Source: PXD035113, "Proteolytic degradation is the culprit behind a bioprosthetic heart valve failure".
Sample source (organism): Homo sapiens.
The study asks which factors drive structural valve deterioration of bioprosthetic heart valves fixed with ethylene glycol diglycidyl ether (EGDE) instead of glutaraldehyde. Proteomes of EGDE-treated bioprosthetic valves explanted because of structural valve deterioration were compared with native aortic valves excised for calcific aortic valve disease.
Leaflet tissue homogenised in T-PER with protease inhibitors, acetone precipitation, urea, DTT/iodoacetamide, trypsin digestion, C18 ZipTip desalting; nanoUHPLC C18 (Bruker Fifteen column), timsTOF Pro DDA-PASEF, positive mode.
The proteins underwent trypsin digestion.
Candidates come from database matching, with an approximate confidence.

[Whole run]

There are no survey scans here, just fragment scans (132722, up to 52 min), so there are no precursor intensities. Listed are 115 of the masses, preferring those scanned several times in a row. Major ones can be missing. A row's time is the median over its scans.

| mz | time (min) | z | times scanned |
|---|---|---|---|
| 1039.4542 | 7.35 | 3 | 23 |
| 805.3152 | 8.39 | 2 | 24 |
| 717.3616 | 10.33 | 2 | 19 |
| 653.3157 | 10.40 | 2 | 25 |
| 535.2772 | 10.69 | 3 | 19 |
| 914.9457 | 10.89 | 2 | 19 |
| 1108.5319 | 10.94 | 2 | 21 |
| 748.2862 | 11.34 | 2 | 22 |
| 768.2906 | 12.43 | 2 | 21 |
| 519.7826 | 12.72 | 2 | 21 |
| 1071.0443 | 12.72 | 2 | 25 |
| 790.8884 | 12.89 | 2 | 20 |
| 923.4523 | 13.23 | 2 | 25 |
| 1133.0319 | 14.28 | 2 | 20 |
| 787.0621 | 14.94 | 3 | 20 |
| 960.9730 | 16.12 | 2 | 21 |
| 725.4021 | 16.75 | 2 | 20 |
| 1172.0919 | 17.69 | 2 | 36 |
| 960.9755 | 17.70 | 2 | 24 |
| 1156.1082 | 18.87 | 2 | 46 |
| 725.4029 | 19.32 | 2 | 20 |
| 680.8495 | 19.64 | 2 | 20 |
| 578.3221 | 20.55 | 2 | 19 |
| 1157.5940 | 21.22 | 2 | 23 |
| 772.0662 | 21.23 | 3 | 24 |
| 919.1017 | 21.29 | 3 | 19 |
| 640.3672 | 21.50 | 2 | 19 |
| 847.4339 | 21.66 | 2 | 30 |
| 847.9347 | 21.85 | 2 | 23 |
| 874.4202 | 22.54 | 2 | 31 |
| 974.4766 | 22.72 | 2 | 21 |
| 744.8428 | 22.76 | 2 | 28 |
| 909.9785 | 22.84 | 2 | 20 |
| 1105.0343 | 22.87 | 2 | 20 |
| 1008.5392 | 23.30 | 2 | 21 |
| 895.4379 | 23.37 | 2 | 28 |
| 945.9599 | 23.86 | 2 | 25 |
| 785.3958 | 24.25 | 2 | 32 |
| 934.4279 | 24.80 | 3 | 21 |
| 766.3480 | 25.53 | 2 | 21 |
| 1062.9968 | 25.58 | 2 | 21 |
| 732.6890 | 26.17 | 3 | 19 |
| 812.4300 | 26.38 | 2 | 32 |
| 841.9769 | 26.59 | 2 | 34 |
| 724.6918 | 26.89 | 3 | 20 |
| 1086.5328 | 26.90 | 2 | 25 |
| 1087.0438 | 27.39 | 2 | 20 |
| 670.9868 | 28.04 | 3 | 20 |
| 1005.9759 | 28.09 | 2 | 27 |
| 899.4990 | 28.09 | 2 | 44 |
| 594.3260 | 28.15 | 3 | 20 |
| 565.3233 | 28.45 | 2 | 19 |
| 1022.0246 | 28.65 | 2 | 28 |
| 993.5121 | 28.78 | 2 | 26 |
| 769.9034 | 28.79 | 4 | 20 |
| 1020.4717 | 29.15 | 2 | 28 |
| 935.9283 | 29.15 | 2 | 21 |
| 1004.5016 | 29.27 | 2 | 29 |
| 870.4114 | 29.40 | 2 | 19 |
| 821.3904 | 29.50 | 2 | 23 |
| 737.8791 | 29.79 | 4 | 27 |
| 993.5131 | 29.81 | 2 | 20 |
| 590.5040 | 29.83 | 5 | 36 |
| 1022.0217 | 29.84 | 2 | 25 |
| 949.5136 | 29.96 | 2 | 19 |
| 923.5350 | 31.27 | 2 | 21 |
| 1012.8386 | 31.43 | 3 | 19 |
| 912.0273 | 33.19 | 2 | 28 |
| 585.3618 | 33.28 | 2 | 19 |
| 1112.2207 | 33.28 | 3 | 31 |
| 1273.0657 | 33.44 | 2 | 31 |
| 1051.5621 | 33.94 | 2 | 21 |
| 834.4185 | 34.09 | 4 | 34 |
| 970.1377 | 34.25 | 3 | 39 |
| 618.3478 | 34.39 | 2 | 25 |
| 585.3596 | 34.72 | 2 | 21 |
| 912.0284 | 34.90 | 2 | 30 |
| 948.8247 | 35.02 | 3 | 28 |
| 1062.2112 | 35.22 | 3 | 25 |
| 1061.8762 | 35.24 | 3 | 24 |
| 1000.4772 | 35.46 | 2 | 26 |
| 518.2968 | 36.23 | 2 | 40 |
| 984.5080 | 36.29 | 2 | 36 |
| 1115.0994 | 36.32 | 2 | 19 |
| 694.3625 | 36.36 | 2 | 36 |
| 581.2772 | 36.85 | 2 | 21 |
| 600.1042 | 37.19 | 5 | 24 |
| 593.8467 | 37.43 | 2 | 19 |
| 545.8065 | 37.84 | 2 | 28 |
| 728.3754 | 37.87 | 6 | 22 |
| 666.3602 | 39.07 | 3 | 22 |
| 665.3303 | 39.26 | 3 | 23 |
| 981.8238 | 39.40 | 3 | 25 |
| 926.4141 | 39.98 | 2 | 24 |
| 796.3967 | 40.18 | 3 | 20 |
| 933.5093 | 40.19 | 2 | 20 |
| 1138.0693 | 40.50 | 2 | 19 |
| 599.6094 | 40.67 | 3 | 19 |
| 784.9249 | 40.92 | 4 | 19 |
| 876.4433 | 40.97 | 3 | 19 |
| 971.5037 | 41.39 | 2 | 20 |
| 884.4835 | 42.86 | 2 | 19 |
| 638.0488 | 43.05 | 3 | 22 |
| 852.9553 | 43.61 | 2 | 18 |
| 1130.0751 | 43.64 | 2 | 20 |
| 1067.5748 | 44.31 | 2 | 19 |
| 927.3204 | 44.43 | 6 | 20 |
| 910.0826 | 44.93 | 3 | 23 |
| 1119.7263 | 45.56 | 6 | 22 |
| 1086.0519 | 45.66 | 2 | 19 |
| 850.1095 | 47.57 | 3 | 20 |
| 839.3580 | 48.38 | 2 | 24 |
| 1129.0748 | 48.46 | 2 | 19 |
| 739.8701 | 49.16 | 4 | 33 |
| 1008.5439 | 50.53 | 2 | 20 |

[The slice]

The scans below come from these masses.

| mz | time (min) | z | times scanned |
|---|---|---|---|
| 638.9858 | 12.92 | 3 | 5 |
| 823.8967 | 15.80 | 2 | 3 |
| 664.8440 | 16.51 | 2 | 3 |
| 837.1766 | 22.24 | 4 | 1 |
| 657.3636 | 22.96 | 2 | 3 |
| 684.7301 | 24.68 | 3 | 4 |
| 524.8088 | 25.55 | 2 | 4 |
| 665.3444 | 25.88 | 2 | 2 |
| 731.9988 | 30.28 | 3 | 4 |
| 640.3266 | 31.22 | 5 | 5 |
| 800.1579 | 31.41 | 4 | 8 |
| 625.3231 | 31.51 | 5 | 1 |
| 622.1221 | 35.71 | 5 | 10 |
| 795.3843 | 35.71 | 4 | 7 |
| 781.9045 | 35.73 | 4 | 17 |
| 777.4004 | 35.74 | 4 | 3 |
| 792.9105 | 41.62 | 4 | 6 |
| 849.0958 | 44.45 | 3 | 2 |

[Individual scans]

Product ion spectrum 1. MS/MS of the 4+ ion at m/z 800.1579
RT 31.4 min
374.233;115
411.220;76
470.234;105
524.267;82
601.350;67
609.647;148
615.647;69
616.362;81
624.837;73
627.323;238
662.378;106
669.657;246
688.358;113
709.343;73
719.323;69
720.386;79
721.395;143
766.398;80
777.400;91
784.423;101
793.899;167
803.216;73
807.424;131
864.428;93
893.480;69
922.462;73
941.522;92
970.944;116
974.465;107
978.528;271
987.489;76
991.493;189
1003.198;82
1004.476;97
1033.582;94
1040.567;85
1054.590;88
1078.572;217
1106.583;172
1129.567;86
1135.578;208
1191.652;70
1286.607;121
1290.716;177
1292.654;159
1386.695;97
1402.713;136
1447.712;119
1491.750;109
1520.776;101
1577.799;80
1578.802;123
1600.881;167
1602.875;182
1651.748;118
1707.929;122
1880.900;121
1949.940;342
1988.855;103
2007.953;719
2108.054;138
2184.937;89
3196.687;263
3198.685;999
Fragment assignments:
| m/z | ion |
|---|---|
| 662.378 | y5 |
| 777.400 | y6 |
| 864.428 | y7 |
| 1135.578 | y10 |
| 624.837 | y11++ |
| 669.657 | y18+++ |
| 1054.590 | b11 |
| 1191.652 | b12 |
| 1290.716 | b13 |
| 1520.776 | b15 |
| 1949.940 | b19 |
| 688.358 | b20+++ |
Candidate: KVADALTNAVAHVDDM[+15.9949]PNALSALSDLH[+57.0215]AHK - speculative, 15%; or KVADALTNAVAHVDDM[+15.9949]PNALSALSDLHAH[+57.0215]K - speculative, 15%

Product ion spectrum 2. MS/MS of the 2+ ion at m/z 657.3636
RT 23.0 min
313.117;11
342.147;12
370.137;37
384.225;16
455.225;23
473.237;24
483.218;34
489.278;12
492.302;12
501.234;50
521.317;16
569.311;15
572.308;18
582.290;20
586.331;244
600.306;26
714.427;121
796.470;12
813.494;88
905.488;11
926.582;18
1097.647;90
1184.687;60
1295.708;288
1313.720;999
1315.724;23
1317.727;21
Fragment assignments:
| m/z | ion |
|---|---|
| 489.278 | y5 |
| 586.331 | y6 |
| 714.427 | y7 |
| 813.494 | y8 |
| 926.582 | y9 |
| 492.302 | y10++ |
| 1097.647 | y12 |
| 1184.687 | y13 |
| 501.234 | b6 |
| 600.306 | b7 |
| 569.311 | y6-NH3 |
| 796.470 | y8-NH3 |
| 313.117 | b4-H2O |
| 370.137 | b5-H2O |
| 483.218 | b6-H2O |
| 582.290 | b7-H2O |
| 473.237 | a6 |
| 572.308 | a7 |
| 1313.720 | p |
Candidate: ESGGGLVKPGGSLR - firm, 99%

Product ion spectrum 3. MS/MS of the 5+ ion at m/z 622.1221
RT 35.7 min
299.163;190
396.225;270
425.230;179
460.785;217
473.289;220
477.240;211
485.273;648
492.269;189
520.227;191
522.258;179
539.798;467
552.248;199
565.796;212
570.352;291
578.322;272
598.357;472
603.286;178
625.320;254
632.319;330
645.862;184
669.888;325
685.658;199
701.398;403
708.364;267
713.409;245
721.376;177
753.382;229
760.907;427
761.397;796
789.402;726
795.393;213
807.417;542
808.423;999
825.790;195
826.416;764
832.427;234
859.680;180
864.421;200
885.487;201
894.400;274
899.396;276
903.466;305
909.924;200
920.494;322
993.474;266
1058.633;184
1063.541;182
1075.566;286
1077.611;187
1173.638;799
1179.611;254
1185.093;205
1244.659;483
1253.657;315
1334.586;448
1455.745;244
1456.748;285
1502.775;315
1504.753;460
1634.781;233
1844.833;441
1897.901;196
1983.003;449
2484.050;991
Fragment assignments: no ion series assigned
Candidate: no peptide assigned

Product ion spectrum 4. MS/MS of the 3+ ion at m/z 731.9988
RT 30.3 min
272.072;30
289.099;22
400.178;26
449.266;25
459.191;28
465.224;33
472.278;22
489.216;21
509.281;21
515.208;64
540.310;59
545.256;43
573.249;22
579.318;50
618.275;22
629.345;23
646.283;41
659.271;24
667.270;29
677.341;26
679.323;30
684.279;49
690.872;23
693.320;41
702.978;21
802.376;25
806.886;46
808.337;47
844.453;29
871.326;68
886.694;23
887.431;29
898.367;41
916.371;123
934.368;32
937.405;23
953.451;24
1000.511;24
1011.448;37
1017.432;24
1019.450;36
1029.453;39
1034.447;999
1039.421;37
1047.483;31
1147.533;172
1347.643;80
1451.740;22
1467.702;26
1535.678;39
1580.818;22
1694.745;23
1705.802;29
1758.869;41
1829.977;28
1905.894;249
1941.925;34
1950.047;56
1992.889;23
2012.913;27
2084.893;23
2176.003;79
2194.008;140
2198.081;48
Fragment assignments:
| m/z | ion |
|---|---|
| 693.320 | y5 |
| 808.337 | y6 |
| 937.405 | y7 |
| 1034.447 | y8 |
| 1147.533 | y9 |
| 1347.643 | y11 |
| 1905.894 | y15 |
| 953.451 | y15++ |
| 289.099 | b2 |
| 684.279 | b5 |
| 934.368 | b7 |
| 1017.432 | y8-NH3 |
| 272.072 | b2-NH3 |
| 916.371 | b7-H2O |
| 1029.453 | b8-H2O |
Candidate: C[+57.0215]QFFTYSLLPEDC[+57.0215]KEEK - firm, 99%

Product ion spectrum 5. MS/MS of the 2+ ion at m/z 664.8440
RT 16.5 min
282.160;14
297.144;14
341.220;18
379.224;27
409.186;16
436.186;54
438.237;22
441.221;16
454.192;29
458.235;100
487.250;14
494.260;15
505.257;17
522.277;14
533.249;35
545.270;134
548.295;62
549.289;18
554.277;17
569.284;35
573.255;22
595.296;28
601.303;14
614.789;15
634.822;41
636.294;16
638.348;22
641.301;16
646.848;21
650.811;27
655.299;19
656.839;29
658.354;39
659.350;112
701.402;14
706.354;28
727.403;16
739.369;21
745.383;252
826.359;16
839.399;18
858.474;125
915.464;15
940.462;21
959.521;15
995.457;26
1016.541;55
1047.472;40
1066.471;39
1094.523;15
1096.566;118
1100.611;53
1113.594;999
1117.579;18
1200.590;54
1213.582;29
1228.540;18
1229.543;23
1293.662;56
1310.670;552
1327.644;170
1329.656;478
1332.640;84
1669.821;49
Fragment assignments:
| m/z | ion |
|---|---|
| 458.235 | y4 |
| 545.270 | y5 |
| 658.354 | y6 |
| 745.383 | y7 |
| 858.474 | y8 |
| 959.521 | y9 |
| 1016.541 | y10 |
| 1113.594 | y11 |
| 1096.566 | y11-NH3 |
| 548.295 | y11-H2O++ |
| 454.192 | b5-NH3 |
Candidate: QSPGTLSLSPGER - firm, 99%

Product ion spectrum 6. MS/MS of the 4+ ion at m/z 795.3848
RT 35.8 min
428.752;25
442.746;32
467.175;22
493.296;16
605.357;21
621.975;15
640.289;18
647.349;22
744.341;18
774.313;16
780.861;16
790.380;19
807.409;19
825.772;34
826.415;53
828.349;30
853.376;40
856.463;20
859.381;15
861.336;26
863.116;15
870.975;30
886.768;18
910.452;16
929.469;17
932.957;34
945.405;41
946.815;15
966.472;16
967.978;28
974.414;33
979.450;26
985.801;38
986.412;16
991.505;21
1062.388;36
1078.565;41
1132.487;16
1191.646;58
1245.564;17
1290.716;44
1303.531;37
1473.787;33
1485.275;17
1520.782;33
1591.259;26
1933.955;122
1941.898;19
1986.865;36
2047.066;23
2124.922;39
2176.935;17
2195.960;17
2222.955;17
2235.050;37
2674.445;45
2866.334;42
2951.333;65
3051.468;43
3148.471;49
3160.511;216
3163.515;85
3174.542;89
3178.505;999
Fragment assignments:
| m/z | ion |
|---|---|
| 605.357 | y5 |
| 807.409 | y7 |
| 1078.565 | y10 |
| 1473.787 | y14 |
| 2124.922 | y19 |
| 2195.960 | y20 |
| 2951.333 | y28 |
| 442.746 | b9++ |
| 1191.646 | b12 |
| 1290.716 | b13 |
| 853.376 | b16++ |
| 790.380 | y7-NH3 |
| 3178.505 | p |
Candidate: KVADALTNAVAHVDDM[+15.9949]PNALSALSDLHAHK with a calcium ion in place of two protons (+37.947 Da); the site is not settled - tentative, 40%

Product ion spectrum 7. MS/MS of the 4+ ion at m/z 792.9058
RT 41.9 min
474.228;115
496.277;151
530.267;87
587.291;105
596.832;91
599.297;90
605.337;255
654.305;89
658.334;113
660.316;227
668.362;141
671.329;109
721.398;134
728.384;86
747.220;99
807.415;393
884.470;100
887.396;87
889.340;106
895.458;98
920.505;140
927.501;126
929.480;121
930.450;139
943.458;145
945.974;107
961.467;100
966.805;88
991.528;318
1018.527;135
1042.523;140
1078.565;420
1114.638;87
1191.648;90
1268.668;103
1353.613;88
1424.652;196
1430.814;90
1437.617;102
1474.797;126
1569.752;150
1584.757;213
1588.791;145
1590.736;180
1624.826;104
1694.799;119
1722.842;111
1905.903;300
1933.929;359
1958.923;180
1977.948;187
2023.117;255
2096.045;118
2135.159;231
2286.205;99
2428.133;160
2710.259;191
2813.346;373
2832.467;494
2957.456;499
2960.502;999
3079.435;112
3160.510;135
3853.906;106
Fragment assignments:
| m/z | ion |
|---|---|
| 807.415 | y7 |
| 920.505 | y8 |
| 991.528 | y9 |
| 496.277 | y9++ |
| 1078.565 | y10 |
| 1191.648 | y11 |
| 1977.948 | b19 |
| 728.384 | y14-H2O++ |
| 895.458 | b9-NH3 |
Candidate: K[+27.9949]VADALTNAVAHVDDM[+15.9949]PNALSALSDLHAHK - tentative, 40%

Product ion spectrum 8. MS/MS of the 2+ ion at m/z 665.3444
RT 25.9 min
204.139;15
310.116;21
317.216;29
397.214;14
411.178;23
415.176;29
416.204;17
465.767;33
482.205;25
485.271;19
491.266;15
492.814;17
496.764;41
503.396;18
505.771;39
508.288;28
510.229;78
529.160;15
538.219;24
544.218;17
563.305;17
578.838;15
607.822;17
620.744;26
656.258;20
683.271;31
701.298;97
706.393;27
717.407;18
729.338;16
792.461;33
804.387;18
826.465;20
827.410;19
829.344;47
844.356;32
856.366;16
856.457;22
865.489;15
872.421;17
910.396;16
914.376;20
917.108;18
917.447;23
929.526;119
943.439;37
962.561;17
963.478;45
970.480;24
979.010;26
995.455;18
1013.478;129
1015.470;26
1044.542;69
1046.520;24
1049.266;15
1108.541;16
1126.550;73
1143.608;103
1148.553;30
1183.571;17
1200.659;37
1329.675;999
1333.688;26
Fragment assignments:
| m/z | ion |
|---|---|
| 317.216 | y3 |
| 792.461 | y7 |
| 929.526 | y8 |
| 1044.542 | y9 |
| 1143.608 | y10 |
| 538.219 | b5 |
| 701.298 | b6 |
| 829.344 | b7 |
| 415.176 | b7++ |
| 1013.478 | b9 |
| 1126.550 | b10 |
| 1183.571 | b11 |
| 563.305 | y10-H2O++ |
| 683.271 | b6-H2O |
| 995.455 | b9-H2O |
| 1108.541 | b10-H2O |
| 510.229 | a5 |
| 1329.675 | p |
Candidate: GEVDHYQLALGK - firm, 99%

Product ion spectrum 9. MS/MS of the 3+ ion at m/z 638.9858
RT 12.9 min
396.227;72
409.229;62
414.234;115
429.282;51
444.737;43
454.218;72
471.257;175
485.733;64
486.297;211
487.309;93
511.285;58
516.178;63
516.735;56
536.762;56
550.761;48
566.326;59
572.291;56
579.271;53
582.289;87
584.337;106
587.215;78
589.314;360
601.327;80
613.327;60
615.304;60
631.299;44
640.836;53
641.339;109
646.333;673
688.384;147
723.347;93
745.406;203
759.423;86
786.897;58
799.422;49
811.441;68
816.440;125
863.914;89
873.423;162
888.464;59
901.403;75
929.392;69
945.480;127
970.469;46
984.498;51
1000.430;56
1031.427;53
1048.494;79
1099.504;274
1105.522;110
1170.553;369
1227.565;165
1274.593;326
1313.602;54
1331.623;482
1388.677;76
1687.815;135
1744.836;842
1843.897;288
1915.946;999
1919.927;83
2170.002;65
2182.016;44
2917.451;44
Fragment assignments:
| m/z | ion |
|---|---|
| 429.282 | y3 |
| 486.297 | y4 |
| 646.333 | y5 |
| 745.406 | y6 |
| 816.440 | y7 |
| 945.480 | y8 |
| 1105.522 | y9 |
| 1331.623 | y11 |
| 786.897 | y13++ |
| 1687.815 | y14 |
| 1744.836 | y15 |
| 1843.897 | y16 |
| 615.304 | y16+++ |
| 471.257 | b5 |
| 584.337 | b6 |
| 970.469 | b9 |
| 485.733 | b9++ |
| 1099.504 | b10 |
| 1170.553 | b11 |
| 799.422 | y7-NH3 |
| 1313.602 | y11-H2O |
| 863.914 | y15-H2O++ |
| 566.326 | b6-H2O |
| 414.234 | GDKL internal |
| 516.178 | PEC[+57.0215]E internal |
| 587.215 | PEC[+57.0215]EA internal |
Candidate: AVGDKLPEC[+57.0215]EAVC[+57.0215]GK[+57.0215]PK - fair, 65%; or AVGDKLPEC[+57.0215]EAVC[+57.0215]GKPK[+57.0215] - speculative, 5%

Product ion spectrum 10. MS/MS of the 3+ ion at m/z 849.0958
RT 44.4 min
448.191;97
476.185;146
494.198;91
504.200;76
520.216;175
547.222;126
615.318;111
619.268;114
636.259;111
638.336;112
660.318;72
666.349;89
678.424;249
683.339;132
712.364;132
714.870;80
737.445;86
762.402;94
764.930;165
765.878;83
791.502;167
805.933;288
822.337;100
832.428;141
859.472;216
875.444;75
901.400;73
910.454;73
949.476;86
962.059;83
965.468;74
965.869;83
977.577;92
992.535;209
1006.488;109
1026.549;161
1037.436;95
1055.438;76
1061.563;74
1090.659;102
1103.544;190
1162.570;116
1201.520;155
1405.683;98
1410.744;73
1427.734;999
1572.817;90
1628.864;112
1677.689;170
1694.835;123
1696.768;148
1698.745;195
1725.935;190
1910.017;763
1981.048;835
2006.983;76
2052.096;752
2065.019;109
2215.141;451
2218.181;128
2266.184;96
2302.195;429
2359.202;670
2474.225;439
Fragment assignments:
| m/z | ion |
|---|---|
| 678.424 | y6 |
| 791.502 | y7 |
| 977.577 | y8 |
| 762.402 | y13++ |
| 805.933 | y14++ |
| 1910.017 | y16 |
| 1981.048 | y17 |
| 2052.096 | y18 |
| 1026.549 | y18++ |
| 2215.141 | y19 |
| 2302.195 | y20 |
| 2359.202 | y21 |
| 2474.225 | y22 |
| 494.198 | b5 |
| 636.259 | b7 |
| 822.337 | b8 |
| 476.185 | b5-H2O |
| 547.222 | b6-H2O |
Candidate: ADGSYAAWLSRDSSTWLTAFVLK - firm, 99%

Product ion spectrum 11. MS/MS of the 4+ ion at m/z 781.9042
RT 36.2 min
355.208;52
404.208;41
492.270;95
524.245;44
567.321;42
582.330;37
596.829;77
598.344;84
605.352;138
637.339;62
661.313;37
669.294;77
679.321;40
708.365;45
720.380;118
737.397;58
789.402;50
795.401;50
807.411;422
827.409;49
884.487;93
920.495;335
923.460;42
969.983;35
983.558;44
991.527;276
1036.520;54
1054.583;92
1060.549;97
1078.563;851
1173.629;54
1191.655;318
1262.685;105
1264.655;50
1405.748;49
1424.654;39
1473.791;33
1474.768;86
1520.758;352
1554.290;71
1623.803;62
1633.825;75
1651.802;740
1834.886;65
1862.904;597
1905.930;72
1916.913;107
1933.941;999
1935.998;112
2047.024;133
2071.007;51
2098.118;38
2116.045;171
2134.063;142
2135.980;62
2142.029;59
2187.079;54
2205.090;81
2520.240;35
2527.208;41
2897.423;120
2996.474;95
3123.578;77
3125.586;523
Fragment assignments:
| m/z | ion |
|---|---|
| 355.208 | y3 |
| 492.270 | y4 |
| 605.352 | y5 |
| 720.380 | y6 |
| 807.411 | y7 |
| 404.208 | y7++ |
| 920.495 | y8 |
| 991.527 | y9 |
| 1078.563 | y10 |
| 1262.685 | y12 |
| 1473.791 | y14 |
| 737.397 | y14++ |
| 1834.886 | y17 |
| 2071.007 | y19 |
| 2142.029 | y20 |
| 2527.208 | y24 |
| 2897.423 | y28 |
| 2996.474 | y29 |
| 598.344 | b6 |
| 884.487 | b9 |
| 983.558 | b10 |
| 1054.583 | b11 |
| 1191.655 | b12 |
| 1405.748 | b14 |
| 1520.758 | b15 |
| 1651.802 | b16 |
| 1862.904 | b18 |
| 1933.941 | b19 |
| 2047.024 | b20 |
| 2134.063 | b21 |
| 2205.090 | b22 |
| 2520.240 | b25 |
| 789.402 | y7-H2O |
| 1060.549 | y10-H2O |
| 1173.629 | b12-H2O |
| 637.339 | b13-NH3++ |
| 1633.825 | b16-H2O |
| 923.460 | b18-NH3++ |
| 1916.913 | b19-NH3 |
| 2116.045 | b21-H2O |
| 2187.079 | b22-H2O |
Candidate: KVADALTNAVAHVDDMPNALSALSDLHAHK - firm, 99%

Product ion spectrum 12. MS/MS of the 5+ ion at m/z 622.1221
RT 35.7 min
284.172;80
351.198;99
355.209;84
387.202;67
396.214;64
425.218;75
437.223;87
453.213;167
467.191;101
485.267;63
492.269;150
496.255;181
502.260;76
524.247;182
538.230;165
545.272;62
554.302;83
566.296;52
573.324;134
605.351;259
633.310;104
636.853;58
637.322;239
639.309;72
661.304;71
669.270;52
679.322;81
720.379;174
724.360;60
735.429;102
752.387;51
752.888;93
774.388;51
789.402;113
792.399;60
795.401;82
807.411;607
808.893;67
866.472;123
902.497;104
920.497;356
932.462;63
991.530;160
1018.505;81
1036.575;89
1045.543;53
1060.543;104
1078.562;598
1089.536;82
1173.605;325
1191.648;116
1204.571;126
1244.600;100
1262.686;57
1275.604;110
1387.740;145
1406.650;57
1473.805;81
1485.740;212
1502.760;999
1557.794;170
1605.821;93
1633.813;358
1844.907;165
Against scan 11, this peptide measures about 18.01 Da lighter. The peaks in common include scan 11's y4, y5, y6, y7, y8, y9, y10 and y12. Moved by the same mass: scan 11's b9 to 866.472, b11 to 1036.575, b14 to 1387.740, b15 to 1502.760, b16 to 1633.813.
Fragment assignments:
| m/z | ion |
|---|---|
| 284.172 | y2 |
| 355.209 | y3 |
| 492.269 | y4 |
| 605.351 | y5 |
| 720.379 | y6 |
| 807.411 | y7 |
| 920.497 | y8 |
| 991.530 | y9 |
| 1078.562 | y10 |
| 1191.648 | y11 |
| 1262.686 | y12 |
| 485.267 | b5 |
| 866.472 | b9 |
| 1036.575 | b11 |
| 636.853 | b13++ |
| 1387.740 | b14 |
| 1502.760 | b15 |
| 1633.813 | b16 |
| 545.272 | b16+++ |
| 1844.907 | b18 |
| 639.309 | b19+++ |
| 789.402 | y7-H2O |
| 902.497 | y8-H2O |
| 1060.543 | y10-H2O |
| 1485.740 | b15-NH3 |
| 808.893 | b16-NH3++ |
| 453.213 | SDLH internal |
| 467.191 | HVDD internal |
Candidate: KVADALT[-18.0106]NAVAHVDDMPNALSALSDLHAHK - fair, 75%; or KVAD[-18.0106]ALTNAVAHVDDMPNALSALSDLHAHK - speculative, 10%

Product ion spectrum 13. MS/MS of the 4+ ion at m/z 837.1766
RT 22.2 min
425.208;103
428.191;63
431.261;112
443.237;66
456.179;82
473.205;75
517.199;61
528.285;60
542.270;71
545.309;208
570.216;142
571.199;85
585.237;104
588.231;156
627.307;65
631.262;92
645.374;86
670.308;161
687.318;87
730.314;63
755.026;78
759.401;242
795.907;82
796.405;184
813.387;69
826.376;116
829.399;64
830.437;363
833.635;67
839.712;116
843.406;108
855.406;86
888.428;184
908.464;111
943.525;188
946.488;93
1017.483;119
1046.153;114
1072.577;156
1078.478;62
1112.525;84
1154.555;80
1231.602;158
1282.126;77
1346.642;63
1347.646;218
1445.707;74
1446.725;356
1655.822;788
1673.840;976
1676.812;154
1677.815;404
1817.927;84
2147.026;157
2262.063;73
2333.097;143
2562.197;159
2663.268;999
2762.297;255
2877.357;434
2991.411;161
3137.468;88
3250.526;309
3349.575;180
Fragment assignments:
| m/z | ion |
|---|---|
| 431.261 | y4 |
| 545.309 | y5 |
| 759.401 | y7 |
| 830.437 | y8 |
| 943.525 | y9 |
| 1231.602 | y11 |
| 1346.642 | y12 |
| 1445.707 | y13 |
| 1282.126 | y21++ |
| 1673.840 | b12 |
| 528.285 | y5-NH3 |
| 1655.822 | b12-H2O |
Candidate: VWRMPLFEH[+57.0215]YTRQVVDC[+57.0215]QLADVNNIGK - speculative, 20%; or VWRMPLFE[+57.0215]HYTRQVVDC[+57.0215]QLADVNNIGK - speculative, 10%

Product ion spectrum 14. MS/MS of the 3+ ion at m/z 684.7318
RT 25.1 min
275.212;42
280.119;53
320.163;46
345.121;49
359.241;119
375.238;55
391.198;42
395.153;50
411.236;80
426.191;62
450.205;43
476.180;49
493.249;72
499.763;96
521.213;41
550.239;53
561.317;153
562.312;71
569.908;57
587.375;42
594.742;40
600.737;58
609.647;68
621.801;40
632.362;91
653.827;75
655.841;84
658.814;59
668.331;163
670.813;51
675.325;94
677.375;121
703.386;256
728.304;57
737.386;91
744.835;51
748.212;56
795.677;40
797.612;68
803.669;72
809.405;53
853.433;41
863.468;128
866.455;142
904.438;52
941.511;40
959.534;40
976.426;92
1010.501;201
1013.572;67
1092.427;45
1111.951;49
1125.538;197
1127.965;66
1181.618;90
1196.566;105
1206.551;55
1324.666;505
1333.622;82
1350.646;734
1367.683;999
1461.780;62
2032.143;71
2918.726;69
Fragment assignments: no ion series assigned
Candidate: unidentified

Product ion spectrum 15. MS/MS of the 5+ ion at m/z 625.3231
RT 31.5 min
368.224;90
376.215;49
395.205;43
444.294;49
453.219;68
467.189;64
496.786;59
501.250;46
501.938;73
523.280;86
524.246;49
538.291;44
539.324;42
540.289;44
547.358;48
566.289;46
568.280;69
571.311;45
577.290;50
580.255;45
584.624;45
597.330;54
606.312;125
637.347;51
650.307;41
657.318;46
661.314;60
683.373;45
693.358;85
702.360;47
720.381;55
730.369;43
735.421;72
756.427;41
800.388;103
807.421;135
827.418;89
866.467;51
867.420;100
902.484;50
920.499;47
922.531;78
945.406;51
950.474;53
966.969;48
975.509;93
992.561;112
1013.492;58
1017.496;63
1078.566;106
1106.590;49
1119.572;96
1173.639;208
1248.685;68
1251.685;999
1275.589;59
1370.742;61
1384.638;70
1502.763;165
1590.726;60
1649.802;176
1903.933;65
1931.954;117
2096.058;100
Fragment assignments:
| m/z | ion |
|---|---|
| 720.381 | y6 |
| 807.421 | y7 |
| 920.499 | y8 |
| 1078.566 | y10 |
| 866.467 | b9 |
| 1173.639 | b12 |
| 1502.763 | b15 |
| 1649.802 | b16 |
| 395.205 | y7-H2O++ |
| 902.484 | y8-H2O |
| 966.969 | y18-NH3++ |
| 467.189 | HVDD internal |
Candidate: KVADALT[-18.0106]NAVAHVDDM[+15.9949]PNALSALSDLHAHK - speculative, 20%; or KVAD[-18.0106]ALTNAVAHVDDM[+15.9949]PNALSALSDLHAHK - speculative, 15%

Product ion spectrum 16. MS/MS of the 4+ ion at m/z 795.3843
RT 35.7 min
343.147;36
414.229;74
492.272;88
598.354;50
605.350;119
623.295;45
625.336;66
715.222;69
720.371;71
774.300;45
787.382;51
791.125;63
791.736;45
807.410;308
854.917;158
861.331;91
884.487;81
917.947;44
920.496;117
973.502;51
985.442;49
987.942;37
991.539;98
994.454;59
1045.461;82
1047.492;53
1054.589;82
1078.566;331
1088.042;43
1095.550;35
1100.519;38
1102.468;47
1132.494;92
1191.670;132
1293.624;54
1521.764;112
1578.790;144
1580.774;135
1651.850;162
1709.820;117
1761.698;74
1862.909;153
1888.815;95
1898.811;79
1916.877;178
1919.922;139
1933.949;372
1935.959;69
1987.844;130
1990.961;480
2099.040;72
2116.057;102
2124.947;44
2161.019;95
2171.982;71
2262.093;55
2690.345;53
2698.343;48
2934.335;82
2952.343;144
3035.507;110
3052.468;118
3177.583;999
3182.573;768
Against scan 11, this peptide measures about 53.92 Da heavier. Recurring here: scan 11's b12, y4, y5, y6, y7, y8, y9 and y10. Shifted by that mass: that scan's y17 to 1888.815, y19 to 2124.947.
Fragment assignments:
| m/z | ion |
|---|---|
| 492.272 | y4 |
| 605.350 | y5 |
| 720.371 | y6 |
| 807.410 | y7 |
| 920.496 | y8 |
| 991.539 | y9 |
| 1078.566 | y10 |
| 1888.815 | y17 |
| 2124.947 | y19 |
| 414.229 | b4 |
| 598.354 | b6 |
| 884.487 | b9 |
| 1054.589 | b11 |
| 1191.670 | b12 |
| 1916.877 | b18 |
| 994.454 | b19++ |
| 973.502 | y9-H2O |
| 2934.335 | y28-NH3 |
| 1898.811 | b18-H2O |
| 985.442 | b19-H2O++ |
| 791.125 | p-NH3++++ |
Candidate: KVADALTNAVAHVDDM[+15.9949]PNALSALSDLHAHK plus a calcium ion in place of two protons (+37.947 Da), site not determined - fair, 70%; or KVADALTNAVAHVDDMP[+15.9949]NALSALSDLHAHK with a calcium ion in place of two protons (+37.947 Da); the site is not settled - speculative, 20%

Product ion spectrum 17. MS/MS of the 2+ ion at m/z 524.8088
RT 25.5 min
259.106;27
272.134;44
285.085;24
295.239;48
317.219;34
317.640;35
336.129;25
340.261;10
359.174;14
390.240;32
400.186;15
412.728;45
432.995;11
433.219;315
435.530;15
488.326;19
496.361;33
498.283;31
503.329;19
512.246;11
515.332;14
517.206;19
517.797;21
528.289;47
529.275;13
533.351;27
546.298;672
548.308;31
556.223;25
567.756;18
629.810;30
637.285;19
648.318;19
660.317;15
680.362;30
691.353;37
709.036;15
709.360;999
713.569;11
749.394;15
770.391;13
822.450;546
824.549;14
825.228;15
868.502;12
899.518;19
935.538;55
Fragment assignments:
| m/z | ion |
|---|---|
| 433.219 | y4 |
| 546.298 | y5 |
| 709.360 | y6 |
| 822.450 | y7 |
| 935.538 | y8 |
| 340.261 | b3 |
| 503.329 | b4 |
| 272.134 | y2-NH3 |
| 359.174 | y3-NH3 |
| 528.289 | y5-H2O |
| 529.275 | y5-NH3 |
| 691.353 | y6-H2O |
| 259.106 | GSN internal |
| 390.240 | LIY internal |
Candidate: LLIYLGSNR - firm, 99%

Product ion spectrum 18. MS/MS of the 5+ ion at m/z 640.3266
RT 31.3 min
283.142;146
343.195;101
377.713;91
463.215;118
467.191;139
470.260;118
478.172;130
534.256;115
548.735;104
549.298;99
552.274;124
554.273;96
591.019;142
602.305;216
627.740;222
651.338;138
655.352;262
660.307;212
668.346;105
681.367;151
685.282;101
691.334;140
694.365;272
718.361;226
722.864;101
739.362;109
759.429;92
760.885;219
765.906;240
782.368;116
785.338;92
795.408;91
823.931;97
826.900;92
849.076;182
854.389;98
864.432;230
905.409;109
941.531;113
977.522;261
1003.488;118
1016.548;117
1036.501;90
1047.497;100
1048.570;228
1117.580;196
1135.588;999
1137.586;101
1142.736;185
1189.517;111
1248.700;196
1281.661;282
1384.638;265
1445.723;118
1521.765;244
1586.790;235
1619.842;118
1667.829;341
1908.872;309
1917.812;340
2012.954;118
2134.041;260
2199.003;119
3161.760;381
Fragment assignments:
| m/z | ion |
|---|---|
| 549.298 | y4 |
| 864.432 | y7 |
| 977.522 | y8 |
| 1048.570 | y9 |
| 1135.588 | y10 |
| 765.906 | y14++ |
| 760.885 | b15++ |
| 1667.829 | b16 |
| 1117.580 | y10-H2O |
| 694.365 | b14-H2O++ |
| 283.142 | PNA internal |
| 467.191 | HVDD internal |
Candidate: KVADALTNAVAHVDDM[+15.9949]PNALSALSDLH[+57.0215]AHK - speculative, 20%; or KVADALTNAVAHVDDM[+15.9949]PNALSALSDLHAH[+57.0215]K - speculative, 15%

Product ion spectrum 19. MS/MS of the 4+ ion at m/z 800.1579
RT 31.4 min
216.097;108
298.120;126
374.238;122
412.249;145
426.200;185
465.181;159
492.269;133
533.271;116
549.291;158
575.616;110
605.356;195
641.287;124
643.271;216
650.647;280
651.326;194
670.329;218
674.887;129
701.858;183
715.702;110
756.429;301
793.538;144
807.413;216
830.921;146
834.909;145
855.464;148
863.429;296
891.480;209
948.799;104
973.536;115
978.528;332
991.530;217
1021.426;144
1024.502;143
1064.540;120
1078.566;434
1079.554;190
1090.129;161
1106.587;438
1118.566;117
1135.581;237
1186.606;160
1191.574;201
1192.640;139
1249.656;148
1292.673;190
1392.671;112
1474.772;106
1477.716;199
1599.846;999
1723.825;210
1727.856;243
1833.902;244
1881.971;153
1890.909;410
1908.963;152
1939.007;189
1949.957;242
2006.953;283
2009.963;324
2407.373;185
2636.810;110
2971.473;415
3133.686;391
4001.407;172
Fragment assignments: no ion series assigned
Candidate: unidentified

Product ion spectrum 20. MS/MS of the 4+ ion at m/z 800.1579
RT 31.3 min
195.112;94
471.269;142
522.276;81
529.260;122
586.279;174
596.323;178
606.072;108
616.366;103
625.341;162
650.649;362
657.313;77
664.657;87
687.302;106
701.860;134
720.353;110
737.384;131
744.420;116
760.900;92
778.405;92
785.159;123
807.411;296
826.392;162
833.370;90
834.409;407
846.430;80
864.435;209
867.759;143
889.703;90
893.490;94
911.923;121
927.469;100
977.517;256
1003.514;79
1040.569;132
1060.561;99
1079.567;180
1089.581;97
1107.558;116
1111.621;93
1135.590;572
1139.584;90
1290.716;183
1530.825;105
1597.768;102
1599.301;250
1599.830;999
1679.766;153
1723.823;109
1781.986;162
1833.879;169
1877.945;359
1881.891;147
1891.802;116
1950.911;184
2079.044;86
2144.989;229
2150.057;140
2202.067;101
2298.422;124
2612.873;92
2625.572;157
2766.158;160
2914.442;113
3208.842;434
Fragment assignments:
| m/z | ion |
|---|---|
| 864.435 | y7 |
| 977.517 | y8 |
| 1135.590 | y10 |
| 1530.825 | y14 |
| 596.323 | b12++ |
| 1290.716 | b13 |
| 760.900 | b15++ |
| 834.409 | b16++ |
| 650.649 | b19+++ |
| 2150.057 | b21 |
| 846.430 | y7-H2O |
| 1599.301 | p++ |
Candidate: KVADALTNAVAHVDDM[+15.9949]PNALSALSDLHAH[+57.0215]K - speculative, 15%; or KVADALTNAVAHVDDM[+15.9949]PNALSALSDLH[+57.0215]AHK - speculative, 15%; or KVADALTNAVAHVDDM[+15.9949]PNALSALSD[+57.0215]LHAHK - speculative, 5%

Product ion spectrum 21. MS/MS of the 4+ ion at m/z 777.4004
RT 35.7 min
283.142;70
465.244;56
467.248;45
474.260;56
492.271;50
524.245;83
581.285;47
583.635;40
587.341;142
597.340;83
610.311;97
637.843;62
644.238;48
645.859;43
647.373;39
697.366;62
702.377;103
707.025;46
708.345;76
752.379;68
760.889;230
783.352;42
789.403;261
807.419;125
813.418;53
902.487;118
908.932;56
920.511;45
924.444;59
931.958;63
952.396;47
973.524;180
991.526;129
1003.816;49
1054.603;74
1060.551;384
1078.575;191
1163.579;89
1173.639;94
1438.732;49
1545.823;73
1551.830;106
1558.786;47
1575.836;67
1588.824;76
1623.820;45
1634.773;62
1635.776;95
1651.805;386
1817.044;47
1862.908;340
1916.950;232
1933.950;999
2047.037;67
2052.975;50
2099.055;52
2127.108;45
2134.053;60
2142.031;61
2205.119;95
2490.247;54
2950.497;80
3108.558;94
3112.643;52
Fragment assignments: no ion series assigned
Candidate: no peptide assigned

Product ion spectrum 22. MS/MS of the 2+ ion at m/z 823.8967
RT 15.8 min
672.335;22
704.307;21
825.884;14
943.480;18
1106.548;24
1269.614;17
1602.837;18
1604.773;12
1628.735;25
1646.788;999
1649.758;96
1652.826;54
Fragment assignments:
| m/z | ion |
|---|---|
| 704.307 | y5 |
| 672.335 | b6 |
| 943.480 | b9 |
| 1106.548 | b10 |
| 1269.614 | b11 |
| 1646.788 | p |
Candidate: SLRAEDTAVYYC[+57.0215]AK - good, 90%

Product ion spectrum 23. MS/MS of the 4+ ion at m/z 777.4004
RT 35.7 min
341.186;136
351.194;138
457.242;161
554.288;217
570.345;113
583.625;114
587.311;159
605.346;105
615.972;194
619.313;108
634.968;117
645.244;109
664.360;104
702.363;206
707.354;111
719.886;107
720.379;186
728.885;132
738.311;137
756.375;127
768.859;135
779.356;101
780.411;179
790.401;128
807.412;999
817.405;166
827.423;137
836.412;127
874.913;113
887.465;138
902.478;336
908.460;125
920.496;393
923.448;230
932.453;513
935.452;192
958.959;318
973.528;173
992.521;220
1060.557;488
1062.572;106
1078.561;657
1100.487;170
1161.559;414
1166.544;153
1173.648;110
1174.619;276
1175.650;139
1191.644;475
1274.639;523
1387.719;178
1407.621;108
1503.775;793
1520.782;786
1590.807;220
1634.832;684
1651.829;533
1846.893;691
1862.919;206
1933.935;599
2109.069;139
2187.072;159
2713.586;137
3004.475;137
Fragment assignments: no ion series assigned
Candidate: none found

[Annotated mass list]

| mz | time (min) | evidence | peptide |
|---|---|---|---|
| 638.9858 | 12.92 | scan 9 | AVGDKLPEC[+57.0215]EAVC[+57.0215]GK[+57.0215]PK (uncertain) |
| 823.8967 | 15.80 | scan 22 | SLRAEDTAVYYC[+57.0215]AK |
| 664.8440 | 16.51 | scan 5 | QSPGTLSLSPGER |
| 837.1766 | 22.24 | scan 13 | VWRMPLFEH[+57.0215]YTRQVVDC[+57.0215]QLADVNNIGK (only a guess) |
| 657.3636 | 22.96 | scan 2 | ESGGGLVKPGGSLR |
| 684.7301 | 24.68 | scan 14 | unknown |
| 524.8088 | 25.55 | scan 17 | LLIYLGSNR |
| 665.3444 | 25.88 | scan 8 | GEVDHYQLALGK |
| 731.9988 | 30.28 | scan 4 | C[+57.0215]QFFTYSLLPEDC[+57.0215]KEEK |
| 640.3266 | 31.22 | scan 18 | KVADALTNAVAHVDDM[+15.9949]PNALSALSDLH[+57.0215]AHK (only a guess) |
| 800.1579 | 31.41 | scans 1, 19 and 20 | KVADALTNAVAHVDDM[+15.9949]PNALSALSDLH[+57.0215]AHK (only a guess) |
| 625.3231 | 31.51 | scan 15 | KVADALT[-18.0106]NAVAHVDDM[+15.9949]PNALSALSDLHAHK (only a guess) |
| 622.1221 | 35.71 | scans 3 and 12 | KVADALT[-18.0106]NAVAHVDDMPNALSALSDLHAHK (site uncertain) |
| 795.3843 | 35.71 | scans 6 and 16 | KVADALTNAVAHVDDM[+15.9949]PNALSALSDLHAHK with a calcium ion in place of two protons (+37.947 Da); the site is not settled (site uncertain) |
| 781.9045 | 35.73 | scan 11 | KVADALTNAVAHVDDMPNALSALSDLHAHK |
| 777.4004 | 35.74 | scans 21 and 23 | unknown |
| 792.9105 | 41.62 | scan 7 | K[+27.9949]VADALTNAVAHVDDM[+15.9949]PNALSALSDLHAHK (only a guess) |
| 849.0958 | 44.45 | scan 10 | ADGSYAAWLSRDSSTWLTAFVLK |